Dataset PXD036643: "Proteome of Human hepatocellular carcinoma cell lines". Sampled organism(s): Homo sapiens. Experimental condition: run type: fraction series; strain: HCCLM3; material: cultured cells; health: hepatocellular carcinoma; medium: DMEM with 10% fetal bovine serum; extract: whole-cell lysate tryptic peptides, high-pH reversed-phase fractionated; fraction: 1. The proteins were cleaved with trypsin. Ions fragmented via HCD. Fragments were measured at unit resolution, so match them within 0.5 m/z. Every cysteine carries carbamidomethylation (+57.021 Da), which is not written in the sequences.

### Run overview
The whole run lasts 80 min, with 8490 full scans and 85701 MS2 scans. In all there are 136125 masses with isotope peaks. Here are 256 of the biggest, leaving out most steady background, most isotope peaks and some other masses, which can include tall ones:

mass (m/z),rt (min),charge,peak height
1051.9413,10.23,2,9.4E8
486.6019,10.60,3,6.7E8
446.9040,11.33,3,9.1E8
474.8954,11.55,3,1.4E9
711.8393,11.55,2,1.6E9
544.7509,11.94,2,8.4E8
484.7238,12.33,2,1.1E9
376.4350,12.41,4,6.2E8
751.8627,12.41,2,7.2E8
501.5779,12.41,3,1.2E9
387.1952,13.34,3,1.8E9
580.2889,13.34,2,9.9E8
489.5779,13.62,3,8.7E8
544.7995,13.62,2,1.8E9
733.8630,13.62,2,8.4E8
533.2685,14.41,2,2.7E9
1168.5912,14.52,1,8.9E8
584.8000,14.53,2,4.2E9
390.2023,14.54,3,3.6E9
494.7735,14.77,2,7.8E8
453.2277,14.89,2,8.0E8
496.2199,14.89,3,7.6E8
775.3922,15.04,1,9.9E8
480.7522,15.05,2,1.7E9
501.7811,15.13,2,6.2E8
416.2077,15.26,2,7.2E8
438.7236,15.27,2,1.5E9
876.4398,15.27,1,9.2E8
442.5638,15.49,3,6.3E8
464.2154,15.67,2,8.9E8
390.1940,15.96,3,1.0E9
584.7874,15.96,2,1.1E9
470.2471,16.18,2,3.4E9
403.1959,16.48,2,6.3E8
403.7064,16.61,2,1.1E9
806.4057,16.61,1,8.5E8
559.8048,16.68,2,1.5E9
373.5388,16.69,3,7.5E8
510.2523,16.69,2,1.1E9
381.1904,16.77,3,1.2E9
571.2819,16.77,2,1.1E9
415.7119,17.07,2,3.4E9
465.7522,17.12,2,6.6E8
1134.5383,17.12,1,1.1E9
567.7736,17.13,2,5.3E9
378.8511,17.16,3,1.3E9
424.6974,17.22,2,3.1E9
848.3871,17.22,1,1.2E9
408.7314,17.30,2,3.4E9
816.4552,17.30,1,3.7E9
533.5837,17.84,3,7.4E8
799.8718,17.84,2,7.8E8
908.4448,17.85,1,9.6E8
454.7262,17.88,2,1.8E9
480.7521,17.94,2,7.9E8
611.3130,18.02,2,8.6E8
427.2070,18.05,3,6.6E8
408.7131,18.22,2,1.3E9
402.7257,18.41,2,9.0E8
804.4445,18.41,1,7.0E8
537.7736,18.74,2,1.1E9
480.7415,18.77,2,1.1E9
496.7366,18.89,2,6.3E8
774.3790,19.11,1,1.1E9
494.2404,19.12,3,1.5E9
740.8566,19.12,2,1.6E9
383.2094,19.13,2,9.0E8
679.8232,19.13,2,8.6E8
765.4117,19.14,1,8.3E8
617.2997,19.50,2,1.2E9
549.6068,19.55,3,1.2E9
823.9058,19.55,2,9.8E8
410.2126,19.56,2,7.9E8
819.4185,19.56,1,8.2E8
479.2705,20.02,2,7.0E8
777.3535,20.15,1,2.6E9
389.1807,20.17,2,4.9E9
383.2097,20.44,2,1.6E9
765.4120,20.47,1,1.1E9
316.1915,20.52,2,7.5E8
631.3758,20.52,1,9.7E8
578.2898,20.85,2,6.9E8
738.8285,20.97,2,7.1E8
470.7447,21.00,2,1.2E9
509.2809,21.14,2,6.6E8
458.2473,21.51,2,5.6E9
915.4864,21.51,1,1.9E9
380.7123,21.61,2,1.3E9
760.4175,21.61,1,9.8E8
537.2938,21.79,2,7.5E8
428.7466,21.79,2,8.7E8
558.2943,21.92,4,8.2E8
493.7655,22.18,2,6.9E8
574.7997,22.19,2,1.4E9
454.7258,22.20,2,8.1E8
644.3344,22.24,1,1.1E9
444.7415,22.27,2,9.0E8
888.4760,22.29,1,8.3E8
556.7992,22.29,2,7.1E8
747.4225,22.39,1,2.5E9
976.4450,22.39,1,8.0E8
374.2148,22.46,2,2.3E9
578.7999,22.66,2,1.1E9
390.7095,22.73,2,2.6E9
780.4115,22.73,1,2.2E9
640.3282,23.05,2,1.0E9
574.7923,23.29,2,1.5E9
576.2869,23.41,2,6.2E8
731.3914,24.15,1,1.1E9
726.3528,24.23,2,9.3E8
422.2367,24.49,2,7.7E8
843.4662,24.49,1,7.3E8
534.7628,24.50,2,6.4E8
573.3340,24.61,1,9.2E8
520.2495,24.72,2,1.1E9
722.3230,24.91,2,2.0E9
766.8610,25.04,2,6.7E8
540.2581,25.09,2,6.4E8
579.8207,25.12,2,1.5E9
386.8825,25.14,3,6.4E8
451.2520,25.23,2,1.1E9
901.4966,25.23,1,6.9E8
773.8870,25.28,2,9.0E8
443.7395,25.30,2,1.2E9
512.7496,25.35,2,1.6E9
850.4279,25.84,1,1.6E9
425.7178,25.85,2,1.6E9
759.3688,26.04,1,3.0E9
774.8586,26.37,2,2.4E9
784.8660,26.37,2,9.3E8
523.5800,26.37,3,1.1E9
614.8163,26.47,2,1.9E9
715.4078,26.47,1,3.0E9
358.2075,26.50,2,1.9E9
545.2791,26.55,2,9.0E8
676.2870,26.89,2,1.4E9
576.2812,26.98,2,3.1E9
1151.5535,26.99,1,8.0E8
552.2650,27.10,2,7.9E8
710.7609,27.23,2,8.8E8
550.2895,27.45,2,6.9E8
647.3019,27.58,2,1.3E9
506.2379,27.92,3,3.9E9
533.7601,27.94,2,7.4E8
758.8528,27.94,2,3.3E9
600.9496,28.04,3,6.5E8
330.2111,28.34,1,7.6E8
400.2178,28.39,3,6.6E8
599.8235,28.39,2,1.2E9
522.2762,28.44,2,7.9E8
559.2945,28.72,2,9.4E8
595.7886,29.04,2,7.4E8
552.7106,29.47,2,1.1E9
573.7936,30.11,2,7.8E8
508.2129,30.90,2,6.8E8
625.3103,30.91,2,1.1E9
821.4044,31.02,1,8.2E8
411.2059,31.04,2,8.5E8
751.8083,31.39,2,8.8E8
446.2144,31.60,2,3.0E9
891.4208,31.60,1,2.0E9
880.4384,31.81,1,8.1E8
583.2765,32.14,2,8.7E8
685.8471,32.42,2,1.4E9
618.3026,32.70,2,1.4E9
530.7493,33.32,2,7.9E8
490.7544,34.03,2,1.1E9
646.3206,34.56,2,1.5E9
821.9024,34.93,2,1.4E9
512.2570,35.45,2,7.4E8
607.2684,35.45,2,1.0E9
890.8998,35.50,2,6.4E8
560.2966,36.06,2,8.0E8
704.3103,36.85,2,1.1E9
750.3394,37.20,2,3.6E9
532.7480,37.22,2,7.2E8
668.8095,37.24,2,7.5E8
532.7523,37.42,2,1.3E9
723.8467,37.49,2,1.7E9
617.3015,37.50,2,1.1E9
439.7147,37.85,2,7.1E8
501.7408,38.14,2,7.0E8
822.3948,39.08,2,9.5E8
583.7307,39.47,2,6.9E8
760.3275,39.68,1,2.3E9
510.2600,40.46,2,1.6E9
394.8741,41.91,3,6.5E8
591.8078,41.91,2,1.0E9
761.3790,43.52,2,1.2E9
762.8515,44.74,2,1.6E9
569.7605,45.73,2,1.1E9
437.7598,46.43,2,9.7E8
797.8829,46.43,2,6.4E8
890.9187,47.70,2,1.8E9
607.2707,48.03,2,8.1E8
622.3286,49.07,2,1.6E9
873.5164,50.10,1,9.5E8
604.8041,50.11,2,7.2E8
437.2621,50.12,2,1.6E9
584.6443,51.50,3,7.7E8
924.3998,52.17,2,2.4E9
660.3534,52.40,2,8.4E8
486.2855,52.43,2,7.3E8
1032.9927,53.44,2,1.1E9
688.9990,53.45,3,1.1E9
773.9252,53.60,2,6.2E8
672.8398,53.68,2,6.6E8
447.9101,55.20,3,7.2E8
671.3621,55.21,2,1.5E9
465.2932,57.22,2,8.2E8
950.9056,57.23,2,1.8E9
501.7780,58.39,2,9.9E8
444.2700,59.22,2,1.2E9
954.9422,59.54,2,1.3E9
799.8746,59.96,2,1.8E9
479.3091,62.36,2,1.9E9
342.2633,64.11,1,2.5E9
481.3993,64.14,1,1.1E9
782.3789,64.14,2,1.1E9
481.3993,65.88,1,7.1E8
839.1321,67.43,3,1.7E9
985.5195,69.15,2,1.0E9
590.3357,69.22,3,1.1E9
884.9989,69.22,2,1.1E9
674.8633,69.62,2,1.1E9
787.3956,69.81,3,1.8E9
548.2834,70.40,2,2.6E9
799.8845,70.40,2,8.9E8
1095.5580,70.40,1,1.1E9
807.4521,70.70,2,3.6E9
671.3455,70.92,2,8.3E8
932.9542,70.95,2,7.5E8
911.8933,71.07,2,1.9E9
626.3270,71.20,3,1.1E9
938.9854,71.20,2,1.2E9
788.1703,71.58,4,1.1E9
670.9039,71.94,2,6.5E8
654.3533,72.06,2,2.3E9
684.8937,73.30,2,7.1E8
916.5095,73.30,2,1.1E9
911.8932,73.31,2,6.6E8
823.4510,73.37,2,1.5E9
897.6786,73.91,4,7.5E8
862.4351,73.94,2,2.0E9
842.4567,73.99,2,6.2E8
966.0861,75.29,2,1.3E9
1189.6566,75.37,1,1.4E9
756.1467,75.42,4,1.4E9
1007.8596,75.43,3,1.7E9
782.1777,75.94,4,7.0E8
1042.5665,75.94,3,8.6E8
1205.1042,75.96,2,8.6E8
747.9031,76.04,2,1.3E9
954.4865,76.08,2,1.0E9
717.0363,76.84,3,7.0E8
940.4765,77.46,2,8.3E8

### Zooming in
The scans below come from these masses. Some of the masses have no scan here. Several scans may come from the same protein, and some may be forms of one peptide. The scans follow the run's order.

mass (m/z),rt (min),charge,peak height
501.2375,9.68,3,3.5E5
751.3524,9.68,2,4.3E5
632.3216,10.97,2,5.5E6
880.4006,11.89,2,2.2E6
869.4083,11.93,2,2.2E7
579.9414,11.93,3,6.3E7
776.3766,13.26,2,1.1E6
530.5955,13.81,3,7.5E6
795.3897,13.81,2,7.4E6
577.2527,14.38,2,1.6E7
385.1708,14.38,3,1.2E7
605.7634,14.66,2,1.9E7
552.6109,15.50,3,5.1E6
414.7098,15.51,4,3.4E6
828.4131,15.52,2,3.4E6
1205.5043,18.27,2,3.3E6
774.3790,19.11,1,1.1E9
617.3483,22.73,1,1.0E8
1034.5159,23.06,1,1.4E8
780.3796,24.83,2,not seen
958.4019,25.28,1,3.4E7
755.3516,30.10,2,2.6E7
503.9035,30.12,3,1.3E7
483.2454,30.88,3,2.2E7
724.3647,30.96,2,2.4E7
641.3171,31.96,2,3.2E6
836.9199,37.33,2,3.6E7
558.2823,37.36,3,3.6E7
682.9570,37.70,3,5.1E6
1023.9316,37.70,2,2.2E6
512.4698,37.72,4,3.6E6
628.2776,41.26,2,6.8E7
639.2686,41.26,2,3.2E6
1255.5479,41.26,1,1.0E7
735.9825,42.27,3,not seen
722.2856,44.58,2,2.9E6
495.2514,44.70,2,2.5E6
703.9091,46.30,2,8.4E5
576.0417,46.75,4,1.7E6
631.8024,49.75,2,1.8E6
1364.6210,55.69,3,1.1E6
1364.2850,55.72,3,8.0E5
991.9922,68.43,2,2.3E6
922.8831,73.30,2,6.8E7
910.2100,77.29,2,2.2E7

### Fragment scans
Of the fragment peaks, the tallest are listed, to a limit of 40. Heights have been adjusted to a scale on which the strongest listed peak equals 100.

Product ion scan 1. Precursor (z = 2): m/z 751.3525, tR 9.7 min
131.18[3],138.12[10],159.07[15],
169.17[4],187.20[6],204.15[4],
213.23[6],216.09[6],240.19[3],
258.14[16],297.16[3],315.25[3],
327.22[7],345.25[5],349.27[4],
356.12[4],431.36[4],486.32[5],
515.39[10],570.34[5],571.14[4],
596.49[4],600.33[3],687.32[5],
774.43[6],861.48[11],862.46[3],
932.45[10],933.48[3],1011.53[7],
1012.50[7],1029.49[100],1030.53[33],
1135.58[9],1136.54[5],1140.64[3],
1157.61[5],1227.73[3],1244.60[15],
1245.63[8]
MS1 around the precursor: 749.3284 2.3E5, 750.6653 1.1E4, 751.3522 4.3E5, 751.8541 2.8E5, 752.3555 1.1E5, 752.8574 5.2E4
Best hit: SAVSQPASSSNHSSR
Probability correct: 0.99
Could also be: none
Source protein: E3 ubiquitin-protein ligase NEDD4 (NEDD4, P46934)
Fragment assignments:
a2 131.18
b2 159.07
b3-H2O 240.19
b3 258.14
b4-H2O 327.22
b4 345.25
y3 349.27
y8²⁺ 431.36
y4 486.32
y10²⁺ 515.39
b6 570.34
y5 600.33
y6 687.32
y7 774.43
y8 861.48
y8 13C 862.46
y9 932.45
y9 13C 933.48
y10-H2O 1011.53
y10-NH3 1012.50
y10 1029.49
y10 13C 1030.53
b12-H2O 1135.58
y11-NH3 1140.64
y11 1157.61
y12 1244.60
y12 13C 1245.63

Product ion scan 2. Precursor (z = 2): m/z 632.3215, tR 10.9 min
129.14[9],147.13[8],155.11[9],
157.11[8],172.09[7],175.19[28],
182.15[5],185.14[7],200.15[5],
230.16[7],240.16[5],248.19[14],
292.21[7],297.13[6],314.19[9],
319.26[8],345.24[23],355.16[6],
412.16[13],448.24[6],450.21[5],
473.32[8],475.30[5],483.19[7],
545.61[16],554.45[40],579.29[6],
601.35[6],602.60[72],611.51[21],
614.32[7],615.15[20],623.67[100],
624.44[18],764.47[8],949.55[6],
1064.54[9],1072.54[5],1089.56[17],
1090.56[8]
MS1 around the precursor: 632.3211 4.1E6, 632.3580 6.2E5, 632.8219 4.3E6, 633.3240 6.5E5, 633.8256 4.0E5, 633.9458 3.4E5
Best hit: QAN(deam)GGAYQKPTK
Probability correct: 0.90
Could also be: none
Source protein: Syndecan-1 (SDC1, P18827)
Fragment assignments:
y1-H2O 129.14
y1 147.13
a2 172.09
b2-H2O 182.15
b2 200.15
y2-H2O 230.16
y2 248.19
b3-H2O 297.13
y3 345.24
b4-NH3 355.16
b5-NH3 412.16
y4 473.32
y9²⁺ 475.30
b6-NH3 483.19
y5 601.35
parent-H2O²⁺ 623.67
y6 764.47
y9 949.55
y10 1064.54
a11 1089.56

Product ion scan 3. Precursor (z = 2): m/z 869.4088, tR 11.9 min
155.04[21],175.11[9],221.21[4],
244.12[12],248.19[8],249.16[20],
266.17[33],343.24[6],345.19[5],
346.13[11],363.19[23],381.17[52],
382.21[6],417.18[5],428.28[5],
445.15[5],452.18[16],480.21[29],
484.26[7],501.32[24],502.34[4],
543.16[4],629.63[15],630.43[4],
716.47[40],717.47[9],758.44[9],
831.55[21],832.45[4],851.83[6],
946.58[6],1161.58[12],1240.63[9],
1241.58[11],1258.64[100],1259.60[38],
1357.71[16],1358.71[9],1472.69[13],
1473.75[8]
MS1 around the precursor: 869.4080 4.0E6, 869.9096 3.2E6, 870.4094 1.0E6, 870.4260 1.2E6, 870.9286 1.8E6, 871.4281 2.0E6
Best hit: HQDVPSQDDSKPTQR
Probability correct: 0.99
Could also be: none
Source protein: L-aminoadipate-semialdehyde dehydrogenase-phosphopantetheinyl transferase (AASDHPPT, Q9NRN7)
Fragment assignments:
y1 175.11
b2-H2O 248.19
b2-NH3 249.16
b2 266.17
b3-H2O 363.19
b3 381.17
b3 13C 382.21
a4 452.18
b4 480.21
y4-NH3 484.26
y4 501.32
y4 13C 502.34
y6 716.47
y6 13C 717.47
y7 831.55
y7 13C 832.45
y8 946.58
y10 1161.58
y11-H2O 1240.63
y11-NH3 1241.58
y11 1258.64
y11 13C 1259.60
y12 1357.71
y12 13C 1358.71
y13 1472.69
y13 13C 1473.75

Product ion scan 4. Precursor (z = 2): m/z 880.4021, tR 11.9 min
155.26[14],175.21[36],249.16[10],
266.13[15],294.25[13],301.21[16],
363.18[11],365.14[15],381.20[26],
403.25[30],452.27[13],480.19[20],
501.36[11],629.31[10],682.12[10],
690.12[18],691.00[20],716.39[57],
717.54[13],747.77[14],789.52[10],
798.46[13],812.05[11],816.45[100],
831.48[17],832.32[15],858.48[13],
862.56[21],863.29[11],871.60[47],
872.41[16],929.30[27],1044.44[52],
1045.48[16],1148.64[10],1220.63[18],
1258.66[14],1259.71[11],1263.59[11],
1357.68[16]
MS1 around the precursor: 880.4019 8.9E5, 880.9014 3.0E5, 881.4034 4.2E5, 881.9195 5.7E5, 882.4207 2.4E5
Relative to scan 3, this peptide measures about 21.99 Da heavier. Recurring here: that scan's b2, y1, y4, y6, y7, y11 and y12. Moved by the same mass: scan 3's b3 to 403.25.
Best hit: HQDVPSQDDSKPTQR plus a sodium ion in place of a proton (+21.982 Da), site not determined
Probability correct: 0.90
Could also be: none
Source protein: L-aminoadipate-semialdehyde dehydrogenase-phosphopantetheinyl transferase (AASDHPPT, Q9NRN7)
Fragment assignments:
y1 175.21
b2-NH3 249.16
b2 266.13
b3 403.25
y4 501.36
y5 629.31
y6 716.39
y6 13C 717.54
y14²⁺ 812.05
y7 831.48
parent-H2O²⁺ 871.60
b8 929.30
b9 1044.44
b9 13C 1045.48
y11 1258.66
y11 13C 1259.71
y12 1357.68

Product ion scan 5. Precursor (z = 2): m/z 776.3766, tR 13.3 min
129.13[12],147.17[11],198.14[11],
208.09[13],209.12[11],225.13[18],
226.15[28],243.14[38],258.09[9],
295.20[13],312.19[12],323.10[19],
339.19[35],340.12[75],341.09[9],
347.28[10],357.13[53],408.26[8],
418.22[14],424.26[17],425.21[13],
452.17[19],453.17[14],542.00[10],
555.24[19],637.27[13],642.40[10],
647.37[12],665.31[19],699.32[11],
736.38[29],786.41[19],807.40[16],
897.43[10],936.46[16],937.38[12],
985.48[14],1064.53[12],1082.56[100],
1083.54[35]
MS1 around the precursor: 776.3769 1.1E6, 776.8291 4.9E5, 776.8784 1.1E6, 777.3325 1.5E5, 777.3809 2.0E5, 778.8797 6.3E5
Best hit: QNNLPAQSGSHAAEK
Probability correct: 0.99
Could also be: none
Source protein: Ankyrin repeat domain-containing protein 27 (ANKRD27, Q96NW4)
Fragment assignments:
y1-H2O 129.13
y1 147.17
b2-H2O 225.13
b2-NH3 226.15
b2 243.14
y2-H2O 258.09
b3-H2O 339.19
b3-NH3 340.12
y3 347.28
b3 357.13
y4 418.22
b4-H2O 452.17
y11²⁺ 542.00
y5 555.24
y6 642.40
y7 699.32
y8 786.41
y9-NH3 897.43
y10 985.48
y11-H2O 1064.53
y11 1082.56
y11 13C 1083.54

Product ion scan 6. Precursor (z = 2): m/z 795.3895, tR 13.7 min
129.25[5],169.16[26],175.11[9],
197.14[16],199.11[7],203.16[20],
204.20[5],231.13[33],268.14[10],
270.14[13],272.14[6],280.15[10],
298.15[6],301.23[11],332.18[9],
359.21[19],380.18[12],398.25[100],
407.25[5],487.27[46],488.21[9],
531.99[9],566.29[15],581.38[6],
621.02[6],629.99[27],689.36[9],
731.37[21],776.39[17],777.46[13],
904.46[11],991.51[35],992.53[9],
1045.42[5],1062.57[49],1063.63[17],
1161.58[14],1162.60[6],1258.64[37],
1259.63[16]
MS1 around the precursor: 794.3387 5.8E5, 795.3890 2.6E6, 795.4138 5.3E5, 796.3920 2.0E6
Best hit: TETPVASQSSDKPSR
Probability correct: 0.99
Could also be: none
Source protein: Cell division cycle-associated protein 3 (CDCA3, Q99618)
Fragment assignments:
y1 175.11
a2 203.16
b2 231.13
b3 332.18
y3 359.21
y4 487.27
y4 13C 488.21
y10²⁺ 531.99
y12-H2O²⁺ 621.02
y12²⁺ 629.99
y6 689.36
y7 776.39
y8 904.46
y9 991.51
y9 13C 992.53
y10-NH3 1045.42
y10 1062.57
y10 13C 1063.63
y11 1161.58
y11 13C 1162.60
y12 1258.64
y12 13C 1259.63

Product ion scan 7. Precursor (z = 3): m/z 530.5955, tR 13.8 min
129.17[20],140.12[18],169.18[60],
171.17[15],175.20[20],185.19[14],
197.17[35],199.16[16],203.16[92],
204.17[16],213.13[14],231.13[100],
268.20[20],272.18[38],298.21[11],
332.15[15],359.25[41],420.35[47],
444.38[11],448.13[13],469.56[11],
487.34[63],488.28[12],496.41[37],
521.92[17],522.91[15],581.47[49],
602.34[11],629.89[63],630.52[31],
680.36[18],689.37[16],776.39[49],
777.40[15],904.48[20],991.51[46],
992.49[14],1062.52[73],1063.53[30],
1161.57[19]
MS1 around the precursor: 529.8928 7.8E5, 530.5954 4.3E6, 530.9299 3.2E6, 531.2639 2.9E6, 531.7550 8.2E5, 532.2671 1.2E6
Same neutral mass as scan 6, at another charge and at about the same time. The peaks in common include that scan's y4, y6, y7, y8, y9, y10, y11 and y12²⁺.
Best hit: TETPVASQSSDKPSR
Probability correct: 0.99
Could also be: none
Source protein: Cell division cycle-associated protein 3 (CDCA3, Q99618)
Fragment assignments:
y1 175.20
a2 203.16
b2-H2O 213.13
b2 231.13
b3 332.15
y3 359.25
y12³⁺ 420.35
y4 487.34
y4 13C 488.28
y9²⁺ 496.41
y11²⁺ 581.47
y5 602.34
y12²⁺ 629.89
y13²⁺ 680.36
y6 689.37
y7 776.39
y7 13C 777.40
y8 904.48
y9 991.51
y9 13C 992.49
y10 1062.52
y10 13C 1063.53
y11 1161.57

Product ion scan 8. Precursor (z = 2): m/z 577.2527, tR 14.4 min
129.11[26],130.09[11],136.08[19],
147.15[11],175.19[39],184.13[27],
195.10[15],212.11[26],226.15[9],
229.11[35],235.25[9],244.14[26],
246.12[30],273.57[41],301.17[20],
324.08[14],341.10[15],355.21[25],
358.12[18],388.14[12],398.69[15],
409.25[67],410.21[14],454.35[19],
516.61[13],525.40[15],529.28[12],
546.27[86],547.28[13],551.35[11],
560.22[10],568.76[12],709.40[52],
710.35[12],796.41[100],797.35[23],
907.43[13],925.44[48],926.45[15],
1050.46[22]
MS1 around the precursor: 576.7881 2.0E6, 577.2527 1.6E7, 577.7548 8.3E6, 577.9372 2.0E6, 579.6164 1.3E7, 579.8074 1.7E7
Best hit: NNESYHYAR
Probability correct: 0.99
Could also be: none
Source protein: 1,4-alpha-glucan-branching enzyme (GBE1, Q04446)
Fragment assignments:
imm Y 136.08
y1 175.19
b2-NH3 212.11
b2 229.11
y2 246.12
y4²⁺ 273.57
b3-NH3 341.10
y5²⁺ 355.21
b3 358.12
y6²⁺ 398.69
y3 409.25
y3 13C 410.21
y4-NH3 529.28
y4 546.27
y4 13C 547.28
y5 709.40
y5 13C 710.35
y6 796.41
y6 13C 797.35
y7-H2O 907.43
y7 925.44
y7 13C 926.45

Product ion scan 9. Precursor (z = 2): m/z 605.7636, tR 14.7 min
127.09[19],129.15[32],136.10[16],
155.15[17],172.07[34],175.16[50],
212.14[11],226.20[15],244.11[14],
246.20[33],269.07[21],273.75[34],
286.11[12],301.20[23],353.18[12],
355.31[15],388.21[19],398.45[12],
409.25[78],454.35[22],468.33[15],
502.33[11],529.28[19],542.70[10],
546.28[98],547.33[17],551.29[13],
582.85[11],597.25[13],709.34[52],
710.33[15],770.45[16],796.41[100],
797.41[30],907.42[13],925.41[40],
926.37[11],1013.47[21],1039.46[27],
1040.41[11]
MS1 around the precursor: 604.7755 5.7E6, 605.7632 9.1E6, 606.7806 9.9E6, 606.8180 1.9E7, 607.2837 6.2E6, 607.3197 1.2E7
Against scan 8, this peptide measures about 57.02 Da heavier. Recurring here: that scan's y1, y2, y3, y4, y5, y5²⁺, y6 and y7. Shifted by that mass: that scan's b2 to 286.11 (b3 here).
Best hit: GNNESYHYAR
Probability correct: 0.99
Could also be: none
Source protein: 1,4-alpha-glucan-branching enzyme (GBE1, Q04446)
Fragment assignments:
imm Y 136.10
b2-NH3 155.15
b2 172.07
y1 175.16
y2 246.20
b3-NH3 269.07
b3 286.11
y5²⁺ 355.31
y3 409.25
y7-H2O²⁺ 454.35
b5 502.33
y4-NH3 529.28
y4 546.28
y4 13C 547.33
y5 709.34
y5 13C 710.33
y6 796.41
y6 13C 797.41
y7-H2O 907.42
y7 925.41
y7 13C 926.37
y8 1039.46
y8 13C 1040.41

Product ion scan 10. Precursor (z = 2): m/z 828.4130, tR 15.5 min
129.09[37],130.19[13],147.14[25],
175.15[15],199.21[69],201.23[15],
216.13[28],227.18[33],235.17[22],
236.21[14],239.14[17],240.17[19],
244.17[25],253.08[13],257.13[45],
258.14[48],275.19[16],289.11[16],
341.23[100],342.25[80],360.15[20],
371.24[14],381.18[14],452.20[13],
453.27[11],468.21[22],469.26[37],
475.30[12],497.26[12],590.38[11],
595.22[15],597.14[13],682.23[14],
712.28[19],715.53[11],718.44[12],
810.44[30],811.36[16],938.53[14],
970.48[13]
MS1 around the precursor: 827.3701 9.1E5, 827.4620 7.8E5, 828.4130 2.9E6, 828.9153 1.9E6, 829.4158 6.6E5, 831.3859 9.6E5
Best hit: LLSQEDHDKDTVQK
Probability correct: 0.99
Could also be: none
Source protein: Ankyrin repeat domain-containing protein 27 (ANKRD27, Q96NW4)
Fragment assignments:
y1-H2O 129.09
y1 147.14
a2 199.21
b2 227.18
y2-H2O 257.13
y2-NH3 258.14
y2 275.19
y4 475.30
y5 590.38
y12²⁺ 715.53
y6 718.44
b8 938.53
y8 970.48

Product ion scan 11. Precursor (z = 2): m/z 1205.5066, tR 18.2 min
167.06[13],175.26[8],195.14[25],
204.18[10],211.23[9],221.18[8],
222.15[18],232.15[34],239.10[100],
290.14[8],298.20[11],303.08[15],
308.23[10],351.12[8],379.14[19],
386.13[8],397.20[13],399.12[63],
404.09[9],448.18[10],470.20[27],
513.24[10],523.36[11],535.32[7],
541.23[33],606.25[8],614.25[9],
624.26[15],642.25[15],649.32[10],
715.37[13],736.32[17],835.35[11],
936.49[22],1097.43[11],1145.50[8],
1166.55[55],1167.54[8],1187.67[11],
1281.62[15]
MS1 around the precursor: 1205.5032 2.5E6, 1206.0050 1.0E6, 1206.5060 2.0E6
Best hit: THCAATPSSSEDTETVSNSSEGR
Probability correct: 0.99
Could also be: none
Source protein: Autophagy-related protein 13 (ATG13, O75143)
Fragment assignments:
y1 175.26
a2 211.23
b2-H2O 221.18
y2 232.15
b2 239.10
b3 399.12
y4 448.18
b4 470.20
a5 513.24
b5-H2O 523.36
y5 535.32
b5 541.23
a6 614.25
b6-H2O 624.26
b6 642.25
y6 649.32
y7 736.32
y8 835.35
y9 936.49
y11 1166.55
y11 13C 1167.54
y12 1281.62

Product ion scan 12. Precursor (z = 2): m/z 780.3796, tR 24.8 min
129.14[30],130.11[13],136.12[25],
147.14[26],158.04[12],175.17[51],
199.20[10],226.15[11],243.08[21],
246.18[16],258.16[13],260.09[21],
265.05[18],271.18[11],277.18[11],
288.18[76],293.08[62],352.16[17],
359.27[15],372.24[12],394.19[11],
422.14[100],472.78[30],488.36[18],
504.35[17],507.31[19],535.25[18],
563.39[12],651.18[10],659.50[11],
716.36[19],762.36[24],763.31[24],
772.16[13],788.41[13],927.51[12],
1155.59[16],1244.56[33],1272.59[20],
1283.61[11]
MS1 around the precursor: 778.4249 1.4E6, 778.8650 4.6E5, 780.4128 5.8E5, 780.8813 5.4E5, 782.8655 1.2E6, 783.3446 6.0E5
Best hit: MQQLDRENQELR
Probability correct: 0.99
Could also be: none
Source protein: FYVE and coiled-coil domain-containing protein 1 (FYCO1, Q9BQS8)
Fragment assignments:
y1-NH3 158.04
y1 175.17
b2-NH3 243.08
b2 260.09
y2-NH3 271.18
y2 288.18
y7²⁺ 472.78
y5 659.50
y6 788.41
y7-NH3 927.51
y9-NH3 1155.59
a10 1244.56
b10 1272.59
y10-NH3 1283.61

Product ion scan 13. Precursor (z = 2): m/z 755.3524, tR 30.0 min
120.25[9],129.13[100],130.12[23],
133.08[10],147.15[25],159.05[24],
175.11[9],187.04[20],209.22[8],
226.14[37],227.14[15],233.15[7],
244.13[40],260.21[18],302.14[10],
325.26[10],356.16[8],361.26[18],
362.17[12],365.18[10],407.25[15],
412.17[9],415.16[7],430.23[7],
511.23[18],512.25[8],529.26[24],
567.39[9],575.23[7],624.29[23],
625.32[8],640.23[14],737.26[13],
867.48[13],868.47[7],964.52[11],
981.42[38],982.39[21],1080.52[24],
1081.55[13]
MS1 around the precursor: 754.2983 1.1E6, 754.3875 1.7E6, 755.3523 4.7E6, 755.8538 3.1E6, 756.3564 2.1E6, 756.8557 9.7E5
Best hit: DADKVNNEGCFIK
Probability correct: 0.99
Could also be: none
Source protein: Tetraspanin-6 (TSPAN6, O43657)
Fragment assignments:
y1-H2O 129.13
y1 147.15
a2 159.05
b2 187.04
y2 260.21
b3 302.14
y3 407.25
b4-H2O 412.17
b4 430.23
b5-H2O 511.23
b5 529.26
y4 567.39
y5 624.29
y7 867.48
y8-NH3 964.52
y8 981.42
y8 13C 982.39
y9 1080.52
y9 13C 1081.55

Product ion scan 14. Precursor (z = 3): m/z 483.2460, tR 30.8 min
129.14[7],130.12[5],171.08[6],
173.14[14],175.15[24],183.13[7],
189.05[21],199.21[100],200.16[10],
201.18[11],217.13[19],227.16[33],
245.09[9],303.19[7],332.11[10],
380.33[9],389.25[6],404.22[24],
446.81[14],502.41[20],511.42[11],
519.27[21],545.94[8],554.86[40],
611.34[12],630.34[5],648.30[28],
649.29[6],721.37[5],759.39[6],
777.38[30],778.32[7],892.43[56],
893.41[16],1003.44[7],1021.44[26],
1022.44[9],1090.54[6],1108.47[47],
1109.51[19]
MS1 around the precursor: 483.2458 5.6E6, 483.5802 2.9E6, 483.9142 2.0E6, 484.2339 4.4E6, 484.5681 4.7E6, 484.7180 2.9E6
Best hit: LLLSEDEEDTKR
Probability correct: 0.99
Could also be: none
Source protein: Eukaryotic translation initiation factor 3 subunit C-like protein (EIF3CL, B5ME19) (or a close relative)
Fragment assignments:
y1 175.15
a2 199.21
b2 227.16
y2 303.19
y6-H2O²⁺ 380.33
y6²⁺ 389.25
y3 404.22
y7²⁺ 446.81
y8-H2O²⁺ 502.41
y8²⁺ 511.42
y4 519.27
y9-H2O²⁺ 545.94
y9²⁺ 554.86
y10²⁺ 611.34
y5-H2O 630.34
y5 648.30
y5 13C 649.29
y6-H2O 759.39
y6 777.38
y6 13C 778.32
y7 892.43
y7 13C 893.41
y8-H2O 1003.44
y8 1021.44
y8 13C 1022.44
y9-H2O 1090.54
y9 1108.47
y9 13C 1109.51

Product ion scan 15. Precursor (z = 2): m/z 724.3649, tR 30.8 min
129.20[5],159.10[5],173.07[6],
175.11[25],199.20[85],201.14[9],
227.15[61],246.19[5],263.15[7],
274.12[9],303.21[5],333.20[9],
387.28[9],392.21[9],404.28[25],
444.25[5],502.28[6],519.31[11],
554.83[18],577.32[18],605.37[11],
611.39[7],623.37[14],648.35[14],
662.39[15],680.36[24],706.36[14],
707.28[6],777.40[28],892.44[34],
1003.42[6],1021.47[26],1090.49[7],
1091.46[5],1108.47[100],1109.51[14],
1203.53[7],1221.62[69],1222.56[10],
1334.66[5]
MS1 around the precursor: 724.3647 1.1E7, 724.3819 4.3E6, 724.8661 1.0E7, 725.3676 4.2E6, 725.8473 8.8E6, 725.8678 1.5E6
Same neutral mass as scan 14, in a different charge state and at about the same time. The peaks in common include that scan's y4, y5, y6, y7, y8, y9, y9²⁺ and y10²⁺.
Best hit: LLLSEDEEDTKR
Probability correct: 0.99
Could also be: none
Source protein: Eukaryotic translation initiation factor 3 subunit C-like protein (EIF3CL, B5ME19) (or a close relative)
Fragment assignments:
y1 175.11
a2 199.20
b2 227.15
y2 303.21
y3-NH3 387.28
y3 404.28
y4 519.31
y9²⁺ 554.83
y10²⁺ 611.39
y5 648.35
y6 777.40
y7 892.44
y8-H2O 1003.42
y8 1021.47
y9-H2O 1090.49
y9 1108.47
y9 13C 1109.51
y10-H2O 1203.53
y10 1221.62
y10 13C 1222.56
y11 1334.66

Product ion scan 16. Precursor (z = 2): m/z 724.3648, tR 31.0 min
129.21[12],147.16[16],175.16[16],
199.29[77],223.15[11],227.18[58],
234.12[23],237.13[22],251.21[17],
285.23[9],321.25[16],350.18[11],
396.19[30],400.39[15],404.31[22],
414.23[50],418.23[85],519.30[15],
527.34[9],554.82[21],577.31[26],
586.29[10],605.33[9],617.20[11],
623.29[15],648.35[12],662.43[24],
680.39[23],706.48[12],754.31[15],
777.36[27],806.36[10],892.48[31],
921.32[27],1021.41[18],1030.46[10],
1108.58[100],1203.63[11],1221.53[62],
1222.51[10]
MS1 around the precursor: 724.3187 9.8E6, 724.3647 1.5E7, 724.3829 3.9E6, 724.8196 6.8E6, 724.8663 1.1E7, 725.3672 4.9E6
Same precursor as scan 15 and at about the same time. Shared peaks include that scan's y4, y5, y6, y7, y8, y9, y9²⁺ and y10.
Best hit: LLLSEDEEDTKR
Probability correct: 0.99
Could also be: none
Source protein: Eukaryotic translation initiation factor 3 subunit C-like protein (EIF3CL, B5ME19) (or a close relative)
Fragment assignments:
y1 175.16
a2 199.29
b2 227.18
y2-H2O 285.23
y3 404.31
y4 519.30
y9²⁺ 554.82
y5 648.35
y6 777.36
y7 892.48
y8 1021.41
y9 1108.58
y10-H2O 1203.63
y10 1221.53
y10 13C 1222.51

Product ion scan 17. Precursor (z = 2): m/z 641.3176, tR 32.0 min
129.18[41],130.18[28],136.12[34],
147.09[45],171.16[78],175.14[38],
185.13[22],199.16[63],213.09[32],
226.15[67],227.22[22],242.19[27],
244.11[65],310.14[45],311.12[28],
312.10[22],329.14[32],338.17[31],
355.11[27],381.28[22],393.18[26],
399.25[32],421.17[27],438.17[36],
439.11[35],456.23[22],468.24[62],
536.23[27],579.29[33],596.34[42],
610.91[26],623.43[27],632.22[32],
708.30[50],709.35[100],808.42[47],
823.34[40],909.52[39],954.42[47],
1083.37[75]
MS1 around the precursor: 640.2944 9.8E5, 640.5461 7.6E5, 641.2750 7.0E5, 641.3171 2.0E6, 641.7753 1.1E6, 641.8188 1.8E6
Best hit: ENETVIQSAYK
Probability correct: 0.99
Could also be: none
Source protein: Probable ATP-dependent RNA helicase DDX60-like (DDX60L, Q5H9U9)
Fragment assignments:
y1-H2O 129.18
imm Y 136.12
y1 147.09
b2-H2O 226.15
b2 244.11
y2 310.14
b3-H2O 355.11
y3 381.28
b4-H2O 456.23
y4 468.24
y5 596.34
parent-H2O²⁺ 632.22
y6 709.35
y7 808.42
y8 909.52
b9-H2O 954.42

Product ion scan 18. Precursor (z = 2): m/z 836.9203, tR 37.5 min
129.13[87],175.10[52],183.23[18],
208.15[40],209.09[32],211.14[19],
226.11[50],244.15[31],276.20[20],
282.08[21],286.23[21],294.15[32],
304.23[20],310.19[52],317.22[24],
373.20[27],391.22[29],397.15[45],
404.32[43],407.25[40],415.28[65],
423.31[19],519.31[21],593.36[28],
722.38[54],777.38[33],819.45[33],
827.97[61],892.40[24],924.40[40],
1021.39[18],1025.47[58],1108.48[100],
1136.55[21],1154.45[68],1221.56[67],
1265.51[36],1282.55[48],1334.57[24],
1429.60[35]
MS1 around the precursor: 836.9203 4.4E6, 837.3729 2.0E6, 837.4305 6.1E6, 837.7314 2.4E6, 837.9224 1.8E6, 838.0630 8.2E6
Compared with scan 14, this peptide measures about 225.11 Da heavier. Shared peaks include scan 14's y1, y3, y4, y6, y7, y8 and y9.
Best hit: QPLLLSEDEEDTKR
Probability correct: 0.99
Could also be: none
Source protein: Eukaryotic translation initiation factor 3 subunit C-like protein (EIF3CL, B5ME19) (or a close relative)
Fragment assignments:
y1 175.10
b2-H2O 208.15
b2 226.11
y2-NH3 286.23
y3 404.32
y4 519.31
y6 777.38
parent-H2O²⁺ 827.97
y7 892.40
y8 1021.39
b9 1025.47
y9 1108.48
b10-H2O 1136.55
b10 1154.45
y10 1221.56
y11 1334.57

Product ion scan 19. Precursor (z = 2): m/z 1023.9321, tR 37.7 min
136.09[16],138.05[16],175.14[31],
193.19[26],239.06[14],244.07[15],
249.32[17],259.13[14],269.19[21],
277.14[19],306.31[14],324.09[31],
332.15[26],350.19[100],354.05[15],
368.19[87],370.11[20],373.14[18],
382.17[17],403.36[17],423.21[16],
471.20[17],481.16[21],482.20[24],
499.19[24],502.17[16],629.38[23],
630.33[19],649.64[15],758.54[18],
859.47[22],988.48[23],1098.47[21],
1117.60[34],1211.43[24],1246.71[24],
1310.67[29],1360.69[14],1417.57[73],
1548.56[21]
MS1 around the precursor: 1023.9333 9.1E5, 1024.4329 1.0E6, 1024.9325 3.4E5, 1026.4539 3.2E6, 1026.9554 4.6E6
Best hit: ETHMMGNEEETEFHGLR
Probability correct: 0.99
Could also be: none
Source protein: Ribosomal oxygenase 2 (RIOX2, Q8IUF8)
Fragment assignments:
y1 175.14
b3-H2O 350.19
b3 368.19
a4 471.20
b4-H2O 481.16
y4 or b4-NH3 482.20
b4 499.19
y5 629.38
y6 758.54
y7 859.47
y8 988.48
y9 1117.60
y10 1246.71
y11 1360.69
y12 1417.57
b13-NH3 or y13 1548.56

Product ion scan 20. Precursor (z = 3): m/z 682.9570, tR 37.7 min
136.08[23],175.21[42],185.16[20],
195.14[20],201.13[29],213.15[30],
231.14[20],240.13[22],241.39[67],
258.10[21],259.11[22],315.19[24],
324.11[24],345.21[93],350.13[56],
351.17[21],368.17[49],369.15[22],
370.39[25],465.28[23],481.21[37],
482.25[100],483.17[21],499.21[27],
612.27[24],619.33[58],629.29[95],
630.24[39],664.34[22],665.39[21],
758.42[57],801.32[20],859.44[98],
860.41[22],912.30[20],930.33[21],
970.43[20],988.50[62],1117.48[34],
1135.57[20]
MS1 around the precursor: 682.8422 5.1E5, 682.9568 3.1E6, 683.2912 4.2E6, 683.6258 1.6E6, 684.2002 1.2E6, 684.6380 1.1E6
Same neutral mass as scan 19, at another charge and at about the same time. Shared peaks include scan 19's b3, b4, y1, y5, y6, y7, y8 and y9.
Best hit: ETHMMGNEEETEFHGLR
Probability correct: 0.99
Could also be: none
Source protein: Ribosomal oxygenase 2 (RIOX2, Q8IUF8)
Fragment assignments:
y1 175.21
b2-H2O 213.15
b2 231.14
y5²⁺ 315.19
y3 345.21
b3-H2O 350.13
b3 368.17
y4-NH3 465.28
b4-H2O 481.21
y4 482.25
y4 13C 483.17
b4 499.21
b5-H2O 612.27
y5 629.29
y6 758.42
b7 801.32
y7 859.44
y7 13C 860.41
b8-H2O 912.30
b8 930.33
y8-H2O 970.43
y8 988.50
y9 1117.48

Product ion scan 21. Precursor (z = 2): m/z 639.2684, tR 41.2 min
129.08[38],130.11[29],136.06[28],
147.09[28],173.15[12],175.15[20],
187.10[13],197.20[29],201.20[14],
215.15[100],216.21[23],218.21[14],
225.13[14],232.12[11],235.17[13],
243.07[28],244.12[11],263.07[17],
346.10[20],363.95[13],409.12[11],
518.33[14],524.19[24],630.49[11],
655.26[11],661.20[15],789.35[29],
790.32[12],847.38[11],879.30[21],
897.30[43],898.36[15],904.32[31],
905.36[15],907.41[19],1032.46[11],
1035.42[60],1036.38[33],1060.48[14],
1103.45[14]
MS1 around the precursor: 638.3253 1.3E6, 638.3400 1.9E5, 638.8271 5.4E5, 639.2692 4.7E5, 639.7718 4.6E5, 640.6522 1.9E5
Best hit: EIMDAAEDYAK with a sodium ion in place of a proton (+21.982 Da) (unlocalised)
Probability correct: 0.90
Could also be: none
Source protein: Aspartate--tRNA ligase, cytoplasmic (DARS1, P14868)
Fragment assignments:
y1-H2O 129.08
imm Y 136.06
y1 147.09
y2-NH3 201.20
a2 215.15
y2 218.21
b2-H2O 225.13
b2 243.07
a3 346.10
y4 or y9²⁺ 518.33
parent-H2O²⁺ 630.49
y7 789.35
y7 13C 790.32
b8-H2O 879.30
b8 897.30
b8 13C 898.36
y8 904.32
y8 13C 905.36
y9 1035.42
y9 13C 1036.38
b9 1060.48
a10 1103.45

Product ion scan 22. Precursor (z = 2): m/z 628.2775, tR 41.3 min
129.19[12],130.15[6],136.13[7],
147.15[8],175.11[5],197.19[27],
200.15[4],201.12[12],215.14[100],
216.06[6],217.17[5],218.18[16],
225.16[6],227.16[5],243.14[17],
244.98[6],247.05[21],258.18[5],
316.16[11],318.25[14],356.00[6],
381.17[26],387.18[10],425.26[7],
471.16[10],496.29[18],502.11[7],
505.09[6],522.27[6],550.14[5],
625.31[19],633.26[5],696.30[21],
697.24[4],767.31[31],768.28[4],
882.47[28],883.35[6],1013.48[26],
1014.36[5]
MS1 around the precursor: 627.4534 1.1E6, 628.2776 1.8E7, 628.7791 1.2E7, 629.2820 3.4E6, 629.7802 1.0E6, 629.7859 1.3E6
Relative to scan 21, this peptide measures about 21.98 Da lighter. Shared peaks include that scan's b2, y1 and y2. Shifted by that mass: that scan's y7 to 767.31, y8 to 882.47, y9 to 1013.48.
Best hit: EIMDAAEDYAK
Probability correct: 0.99
Could also be: none
Source protein: Aspartate--tRNA ligase, cytoplasmic (DARS1, P14868)
Fragment assignments:
y1-H2O 129.19
imm Y 136.13
y1 147.15
y2-H2O 200.15
y2-NH3 201.12
a2 215.14
y2 218.18
b2-H2O 225.16
b2 243.14
y3 381.17
b4-H2O 471.16
y4 496.29
y5 625.31
y6 696.30
y6 13C 697.24
y7 767.31
y7 13C 768.28
y8 882.47
y8 13C 883.35
y9 1013.48
y9 13C 1014.36

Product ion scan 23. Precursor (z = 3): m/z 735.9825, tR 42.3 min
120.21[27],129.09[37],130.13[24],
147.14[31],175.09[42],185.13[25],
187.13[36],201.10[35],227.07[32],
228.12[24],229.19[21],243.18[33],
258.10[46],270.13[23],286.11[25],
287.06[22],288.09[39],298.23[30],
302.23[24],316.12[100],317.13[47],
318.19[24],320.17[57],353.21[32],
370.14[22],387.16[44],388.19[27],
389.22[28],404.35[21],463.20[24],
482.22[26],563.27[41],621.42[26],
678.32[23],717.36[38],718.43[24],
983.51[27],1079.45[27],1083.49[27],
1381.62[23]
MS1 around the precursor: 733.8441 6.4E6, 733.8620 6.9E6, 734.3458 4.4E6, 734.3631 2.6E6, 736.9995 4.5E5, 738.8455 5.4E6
Best hit: FGDLEMMSSQNSEESEKEK selected as M+1
Probability correct: 0.90
Could also be: none
Source protein: TBC1 domain family member 8 (TBC1D8, O95759)
Fragment assignments:
imm F 120.21
y1-H2O 129.09
y1 147.14
b2-H2O 187.13
b3-H2O 302.23
b3 320.17
y3 404.35
y9 1079.45
y12 1381.62

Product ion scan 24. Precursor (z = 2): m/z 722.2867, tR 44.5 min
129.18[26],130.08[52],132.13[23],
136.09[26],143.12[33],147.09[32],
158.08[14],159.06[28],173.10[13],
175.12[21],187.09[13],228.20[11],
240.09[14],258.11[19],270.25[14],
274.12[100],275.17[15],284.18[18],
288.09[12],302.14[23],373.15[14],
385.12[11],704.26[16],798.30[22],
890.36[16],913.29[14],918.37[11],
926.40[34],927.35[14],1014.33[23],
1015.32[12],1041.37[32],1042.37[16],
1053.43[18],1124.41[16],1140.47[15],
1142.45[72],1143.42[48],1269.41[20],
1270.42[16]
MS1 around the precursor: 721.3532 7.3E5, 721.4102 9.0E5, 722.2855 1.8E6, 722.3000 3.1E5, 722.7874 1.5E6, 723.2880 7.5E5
Best hit: DWTDTNYYSEK + a sodium ion in place of a proton (+21.982 Da) (site open)
Probability correct: 0.40
Could also be: something unlisted (confidence 0.60)
Source protein: Tetraspanin-6 (TSPAN6, O43657), if the peptide is right
Fragment assignments:
y1-H2O 129.18
y1-NH3 130.08
imm Y 136.09
y1 147.09
imm W 159.06
y2-H2O 258.11
a2 274.12
b2-H2O 284.18
b2 302.14
b3-H2O 385.12
a7 890.36
b7 918.37
y8 1041.37
y8 13C 1042.37
a8 1053.43
y9-H2O 1124.41
y9 1142.45
y9 13C 1143.42
a10 1269.41

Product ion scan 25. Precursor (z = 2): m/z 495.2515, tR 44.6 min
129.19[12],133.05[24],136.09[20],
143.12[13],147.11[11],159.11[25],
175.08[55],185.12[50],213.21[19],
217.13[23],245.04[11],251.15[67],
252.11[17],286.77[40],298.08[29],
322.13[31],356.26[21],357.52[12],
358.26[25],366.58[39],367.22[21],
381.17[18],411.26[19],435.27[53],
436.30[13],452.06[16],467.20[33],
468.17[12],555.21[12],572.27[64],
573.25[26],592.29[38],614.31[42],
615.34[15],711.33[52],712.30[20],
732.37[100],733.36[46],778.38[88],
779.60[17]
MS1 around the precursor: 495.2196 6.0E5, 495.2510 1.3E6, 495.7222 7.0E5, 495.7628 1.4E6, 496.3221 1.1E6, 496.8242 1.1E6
Best hit: SGICHLFR
Probability correct: 0.99
Could also be: none
Source protein: Aspartate--tRNA ligase, cytoplasmic (DARS1, P14868)
Fragment assignments:
y1 175.08
y4²⁺ 286.77
y2 322.13
y5²⁺ 366.58
y3 435.27
y3 13C 436.30
b5 555.21
y4 572.27
y4 13C 573.25
y5 732.37
y5 13C 733.36

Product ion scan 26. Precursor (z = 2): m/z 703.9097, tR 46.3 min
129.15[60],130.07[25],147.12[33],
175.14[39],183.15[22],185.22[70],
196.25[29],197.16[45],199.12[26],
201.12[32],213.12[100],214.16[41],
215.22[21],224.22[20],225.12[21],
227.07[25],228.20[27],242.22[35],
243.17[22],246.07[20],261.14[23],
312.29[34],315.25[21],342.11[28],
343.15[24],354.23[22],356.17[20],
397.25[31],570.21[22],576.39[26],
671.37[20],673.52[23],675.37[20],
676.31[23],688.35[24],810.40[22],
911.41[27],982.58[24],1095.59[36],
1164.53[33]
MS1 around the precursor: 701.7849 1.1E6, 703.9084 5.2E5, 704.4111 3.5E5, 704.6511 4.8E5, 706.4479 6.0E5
Best hit: VLVLATHFEHLK
Probability correct: 0.99
Could also be: none
Source protein: Probable ATP-dependent RNA helicase DDX60-like (DDX60L, Q5H9U9)
Fragment assignments:
y1-H2O 129.15
y1 147.12
a2 185.22
b2 213.12
y2-H2O 242.22
b3 312.29
y3 397.25
y5 673.52
y6 810.40
y7 911.41
y8 982.58
y9 1095.59

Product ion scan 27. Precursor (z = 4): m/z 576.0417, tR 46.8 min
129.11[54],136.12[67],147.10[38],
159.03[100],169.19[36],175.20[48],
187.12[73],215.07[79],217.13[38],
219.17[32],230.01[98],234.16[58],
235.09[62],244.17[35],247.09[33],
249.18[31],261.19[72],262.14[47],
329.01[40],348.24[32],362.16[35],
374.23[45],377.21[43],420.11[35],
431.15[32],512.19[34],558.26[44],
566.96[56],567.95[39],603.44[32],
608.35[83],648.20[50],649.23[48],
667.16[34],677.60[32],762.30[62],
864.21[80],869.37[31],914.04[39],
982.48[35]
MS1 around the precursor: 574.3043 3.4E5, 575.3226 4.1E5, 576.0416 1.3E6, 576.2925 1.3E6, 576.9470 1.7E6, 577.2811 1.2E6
Best hit: VDNFVANHLATHTWSPHLNK
Probability correct: 0.99
Could also be: none
Source protein: Biorientation of chromosomes in cell division protein 1-like 1 (BOD1L1, Q8NFC6)
Fragment assignments:
y1-H2O 129.11
y1 147.10
imm W 159.03
a2 187.12
b2 215.07
y2 261.19
y3 374.23
y5 608.35
y15²⁺ 864.21
y8 982.48

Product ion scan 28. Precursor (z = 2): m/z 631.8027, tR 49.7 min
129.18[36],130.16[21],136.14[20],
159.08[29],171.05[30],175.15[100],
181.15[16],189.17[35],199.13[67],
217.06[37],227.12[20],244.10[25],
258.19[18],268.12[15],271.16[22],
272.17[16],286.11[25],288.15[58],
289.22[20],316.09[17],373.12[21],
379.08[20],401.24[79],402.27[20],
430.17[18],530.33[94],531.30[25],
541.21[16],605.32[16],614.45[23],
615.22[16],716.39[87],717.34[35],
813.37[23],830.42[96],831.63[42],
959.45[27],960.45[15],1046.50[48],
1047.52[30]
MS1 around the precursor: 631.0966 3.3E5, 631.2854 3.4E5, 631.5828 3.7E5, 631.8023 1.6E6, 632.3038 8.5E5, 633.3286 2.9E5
Best hit: ESSENWEIIR
Probability correct: 0.99
Could also be: none
Source protein: E3 ubiquitin-protein ligase NEDD4 (NEDD4, P46934)
Fragment assignments:
imm W 159.08
y1 175.15
a2 189.17
b2-H2O 199.13
b2 217.06
y2-NH3 271.16
b3-H2O 286.11
y2 288.15
y3 401.24
y3 13C 402.27
y4 530.33
y4 13C 531.30
y5 716.39
y5 13C 717.34
y6-NH3 813.37
y6 830.42
y7 959.45
y7 13C 960.45
y8 1046.50
y8 13C 1047.52

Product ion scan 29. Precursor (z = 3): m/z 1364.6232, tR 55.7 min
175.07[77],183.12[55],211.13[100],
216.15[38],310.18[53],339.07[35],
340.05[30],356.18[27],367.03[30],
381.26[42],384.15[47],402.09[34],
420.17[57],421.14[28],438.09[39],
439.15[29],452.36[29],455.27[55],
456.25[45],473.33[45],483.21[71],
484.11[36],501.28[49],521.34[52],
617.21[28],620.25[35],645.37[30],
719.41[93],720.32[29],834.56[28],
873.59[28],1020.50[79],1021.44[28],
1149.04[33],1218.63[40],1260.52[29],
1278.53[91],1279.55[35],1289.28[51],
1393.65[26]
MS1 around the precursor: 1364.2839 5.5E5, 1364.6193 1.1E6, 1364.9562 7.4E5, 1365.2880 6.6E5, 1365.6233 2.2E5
Best hit: EGTNVPLVAAGPCDDEGIVTSTGAKEEDEEGEDVVTSTGR selected as M+1
Probability correct: 0.90
Could also be: none
Source protein: Biorientation of chromosomes in cell division protein 1-like 1 (BOD1L1, Q8NFC6)
Fragment assignments:
y1 175.07
b7²⁺ 356.18
b4-H2O 384.15
b4 402.09
y4 420.17
b5-H2O 483.21
b5 501.28
y5 521.34
y6 620.25
y7 719.41
y7 13C 720.32
y8 834.56
y10 1020.50
y10 13C 1021.44
y12-H2O 1260.52
y12 1278.53
y12 13C 1279.55
y13 1393.65

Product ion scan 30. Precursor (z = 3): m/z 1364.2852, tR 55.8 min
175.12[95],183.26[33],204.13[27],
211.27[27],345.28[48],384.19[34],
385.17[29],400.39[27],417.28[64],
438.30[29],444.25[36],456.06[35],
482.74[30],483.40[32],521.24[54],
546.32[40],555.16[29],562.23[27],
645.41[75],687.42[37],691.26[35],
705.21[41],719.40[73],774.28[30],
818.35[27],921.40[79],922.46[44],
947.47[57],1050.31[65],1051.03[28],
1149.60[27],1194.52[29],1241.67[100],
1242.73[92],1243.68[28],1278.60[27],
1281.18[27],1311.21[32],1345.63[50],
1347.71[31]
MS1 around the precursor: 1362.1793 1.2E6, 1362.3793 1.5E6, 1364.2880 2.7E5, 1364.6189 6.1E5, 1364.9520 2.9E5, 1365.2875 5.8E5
Best hit: EGTNVPLVAAGPCDDEGIVTSTGAKEEDEEGEDVVTSTGR
Probability correct: 0.60
Could also be: something unlisted (confidence 0.40)
Source protein: Biorientation of chromosomes in cell division protein 1-like 1 (BOD1L1, Q8NFC6), if the peptide is right
Fragment assignments:
y1 175.12
b4-H2O 384.19
y9²⁺ 482.74
y5 521.24
y7 719.40
y11 1149.60
y12 1278.60

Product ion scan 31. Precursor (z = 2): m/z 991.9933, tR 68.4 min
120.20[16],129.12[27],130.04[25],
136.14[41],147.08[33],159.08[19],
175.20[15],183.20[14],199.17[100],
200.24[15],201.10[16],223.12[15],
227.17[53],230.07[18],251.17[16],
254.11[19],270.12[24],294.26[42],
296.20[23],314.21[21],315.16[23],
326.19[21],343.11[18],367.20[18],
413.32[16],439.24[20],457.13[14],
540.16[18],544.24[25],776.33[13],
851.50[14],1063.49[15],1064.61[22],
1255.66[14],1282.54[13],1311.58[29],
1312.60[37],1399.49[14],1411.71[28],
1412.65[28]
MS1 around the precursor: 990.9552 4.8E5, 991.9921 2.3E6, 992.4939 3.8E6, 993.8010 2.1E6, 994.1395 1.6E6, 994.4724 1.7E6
Best hit: IISAASEGGANVFTVSYFK, carrying a sodium ion in place of a proton (+21.982 Da) at an undetermined site
Probability correct: 0.40
Could also be: something unlisted (confidence 0.60)
Source protein: Aspartate--tRNA ligase, cytoplasmic (DARS1, P14868), if the peptide is right
Fragment assignments:
imm F 120.20
y1-H2O 129.12
imm Y 136.14
y1 147.08
a2 199.17
b2 227.17
y2 294.26
b3-H2O 296.20
b3 314.21
b4-H2O 367.20
y3-H2O 439.24
y3 457.13
y4 544.24
a14 1312.60
a15 1411.71

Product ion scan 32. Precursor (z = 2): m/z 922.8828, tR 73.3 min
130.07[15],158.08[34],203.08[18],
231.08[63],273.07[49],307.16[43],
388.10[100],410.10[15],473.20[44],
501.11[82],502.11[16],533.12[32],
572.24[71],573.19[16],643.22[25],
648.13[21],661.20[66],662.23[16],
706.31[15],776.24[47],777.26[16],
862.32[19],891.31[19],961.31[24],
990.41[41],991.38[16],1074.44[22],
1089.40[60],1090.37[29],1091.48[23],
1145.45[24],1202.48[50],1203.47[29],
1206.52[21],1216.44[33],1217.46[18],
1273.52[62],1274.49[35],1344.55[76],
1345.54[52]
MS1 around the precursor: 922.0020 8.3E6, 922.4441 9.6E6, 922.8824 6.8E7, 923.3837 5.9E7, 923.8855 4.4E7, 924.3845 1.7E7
Best hit: ECEDSQLVSHLMSCK with a sodium ion in place of a proton (+21.982 Da) (unlocalised)
Probability correct: 0.40
Could also be: something unlisted (confidence 0.60)
Source protein: Probable ATP-dependent RNA helicase DDX60-like (DDX60L, Q5H9U9) (or a close relative), if the peptide is right
Fragment assignments:
y1-NH3 130.07
y2 307.16
b5 643.22
y7 862.32
y8 961.31
y9 1074.44
y10 1202.48
y10 13C 1203.47

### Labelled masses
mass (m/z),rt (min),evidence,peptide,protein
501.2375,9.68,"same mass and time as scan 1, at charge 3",SAVSQPASSSNHSSR,NEDD4
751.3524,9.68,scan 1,SAVSQPASSSNHSSR,NEDD4
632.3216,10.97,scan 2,QAN(deam)GGAYQKPTK,SDC1
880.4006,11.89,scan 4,"HQDVPSQDDSKPTQR, carrying a sodium ion in place of a proton (+21.982 Da) at an undetermined site",AASDHPPT
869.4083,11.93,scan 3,HQDVPSQDDSKPTQR,AASDHPPT
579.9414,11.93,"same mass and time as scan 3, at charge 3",HQDVPSQDDSKPTQR,AASDHPPT
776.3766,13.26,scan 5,QNNLPAQSGSHAAEK,ANKRD27
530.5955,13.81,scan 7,TETPVASQSSDKPSR,CDCA3
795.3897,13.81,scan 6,TETPVASQSSDKPSR,CDCA3
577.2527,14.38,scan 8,NNESYHYAR,GBE1
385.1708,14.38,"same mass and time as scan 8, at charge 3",NNESYHYAR,GBE1
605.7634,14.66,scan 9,GNNESYHYAR,GBE1
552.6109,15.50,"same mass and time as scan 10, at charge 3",LLSQEDHDKDTVQK,ANKRD27
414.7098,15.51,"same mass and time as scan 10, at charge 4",LLSQEDHDKDTVQK,ANKRD27
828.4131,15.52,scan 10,LLSQEDHDKDTVQK,ANKRD27
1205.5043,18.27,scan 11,THCAATPSSSEDTETVSNSSEGR,ATG13
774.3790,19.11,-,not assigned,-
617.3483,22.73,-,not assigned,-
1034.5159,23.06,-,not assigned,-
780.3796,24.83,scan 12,MQQLDRENQELR,FYCO1
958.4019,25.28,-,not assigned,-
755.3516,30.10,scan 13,DADKVNNEGCFIK,TSPAN6
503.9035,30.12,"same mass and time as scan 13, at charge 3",DADKVNNEGCFIK,TSPAN6
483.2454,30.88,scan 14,LLLSEDEEDTKR,EIF3CL (or a close relative)
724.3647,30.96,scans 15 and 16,LLLSEDEEDTKR,EIF3CL (or a close relative)
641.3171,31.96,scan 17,ENETVIQSAYK,DDX60L
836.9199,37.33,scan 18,QPLLLSEDEEDTKR,EIF3CL (or a close relative)
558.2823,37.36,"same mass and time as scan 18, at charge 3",QPLLLSEDEEDTKR,EIF3CL (or a close relative)
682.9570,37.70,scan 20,ETHMMGNEEETEFHGLR,RIOX2
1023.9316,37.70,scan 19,ETHMMGNEEETEFHGLR,RIOX2
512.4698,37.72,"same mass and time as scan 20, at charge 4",ETHMMGNEEETEFHGLR,RIOX2
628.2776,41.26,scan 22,EIMDAAEDYAK,DARS1
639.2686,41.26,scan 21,"EIMDAAEDYAK, carrying a sodium ion in place of a proton (+21.982 Da) at an undetermined site",DARS1
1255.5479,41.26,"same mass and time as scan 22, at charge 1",EIMDAAEDYAK,DARS1
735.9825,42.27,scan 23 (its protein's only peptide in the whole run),FGDLEMMSSQNSEESEKEK selected as M+1,TBC1D8 (rests on one peptide)
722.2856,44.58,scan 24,"DWTDTNYYSEK, carrying a sodium ion in place of a proton (+21.982 Da) at an undetermined site (only a guess)","TSPAN6, if the peptide is right"
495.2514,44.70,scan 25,SGICHLFR,DARS1
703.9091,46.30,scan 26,VLVLATHFEHLK,DDX60L
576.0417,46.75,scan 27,VDNFVANHLATHTWSPHLNK,BOD1L1
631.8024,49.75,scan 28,ESSENWEIIR,NEDD4
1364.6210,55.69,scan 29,EGTNVPLVAAGPCDDEGIVTSTGAKEEDEEGEDVVTSTGR selected as M+1,BOD1L1
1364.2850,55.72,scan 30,EGTNVPLVAAGPCDDEGIVTSTGAKEEDEEGEDVVTSTGR (uncertain),"BOD1L1, if the peptide is right"
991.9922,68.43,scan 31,IISAASEGGANVFTVSYFK + a sodium ion in place of a proton (+21.982 Da) (site open) (only a guess),"DARS1, if the peptide is right"
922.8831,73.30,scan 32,"ECEDSQLVSHLMSCK and a sodium ion in place of a proton (+21.982 Da), position not fixed by the fragments (only a guess)","DDX60L (or a close relative), if the peptide is right"
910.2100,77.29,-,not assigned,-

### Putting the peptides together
- Scans 1 and 28: 2 peptides of E3 ubiquitin-protein ligase NEDD4 (NEDD4, P46934). These scans cover residues 680-689 and 730-744 of its 1319 residues.
- Scans 5 and 10: 2 peptides of Ankyrin repeat domain-containing protein 27 (ANKRD27, Q96NW4). These scans cover residues 416-429 and 983-997 of its 1050 residues.
- Scans 8 and 9: 2 peptides of 1,4-alpha-glucan-branching enzyme (GBE1, Q04446). These scans cover residues 555-564 of its 702 residues.
- Scans 14, 15, 16 and 18: 2 peptides of Eukaryotic translation initiation factor 3 subunit C-like protein (EIF3CL, B5ME19). These scans cover residues 34-47 of its 914 residues. Each could also come from a close relative.
- Scans 17 and 26: 2 peptides of Probable ATP-dependent RNA helicase DDX60-like (DDX60L, Q5H9U9). These scans cover residues 202-212 and 223-234 of its 1706 residues. Scan 32 may belong here too.
- Scans 21, 22 and 25: 2 peptides of Aspartate--tRNA ligase, cytoplasmic (DARS1, P14868). These scans cover residues 16-26 and 200-207 of its 501 residues. Scan 31 may belong here too.
- Scans 27 and 29: 2 peptides of Biorientation of chromosomes in cell division protein 1-like 1 (BOD1L1, Q8NFC6). These scans cover residues 91-110 and 1837-1876 of its 3051 residues. Scan 30 may belong here too.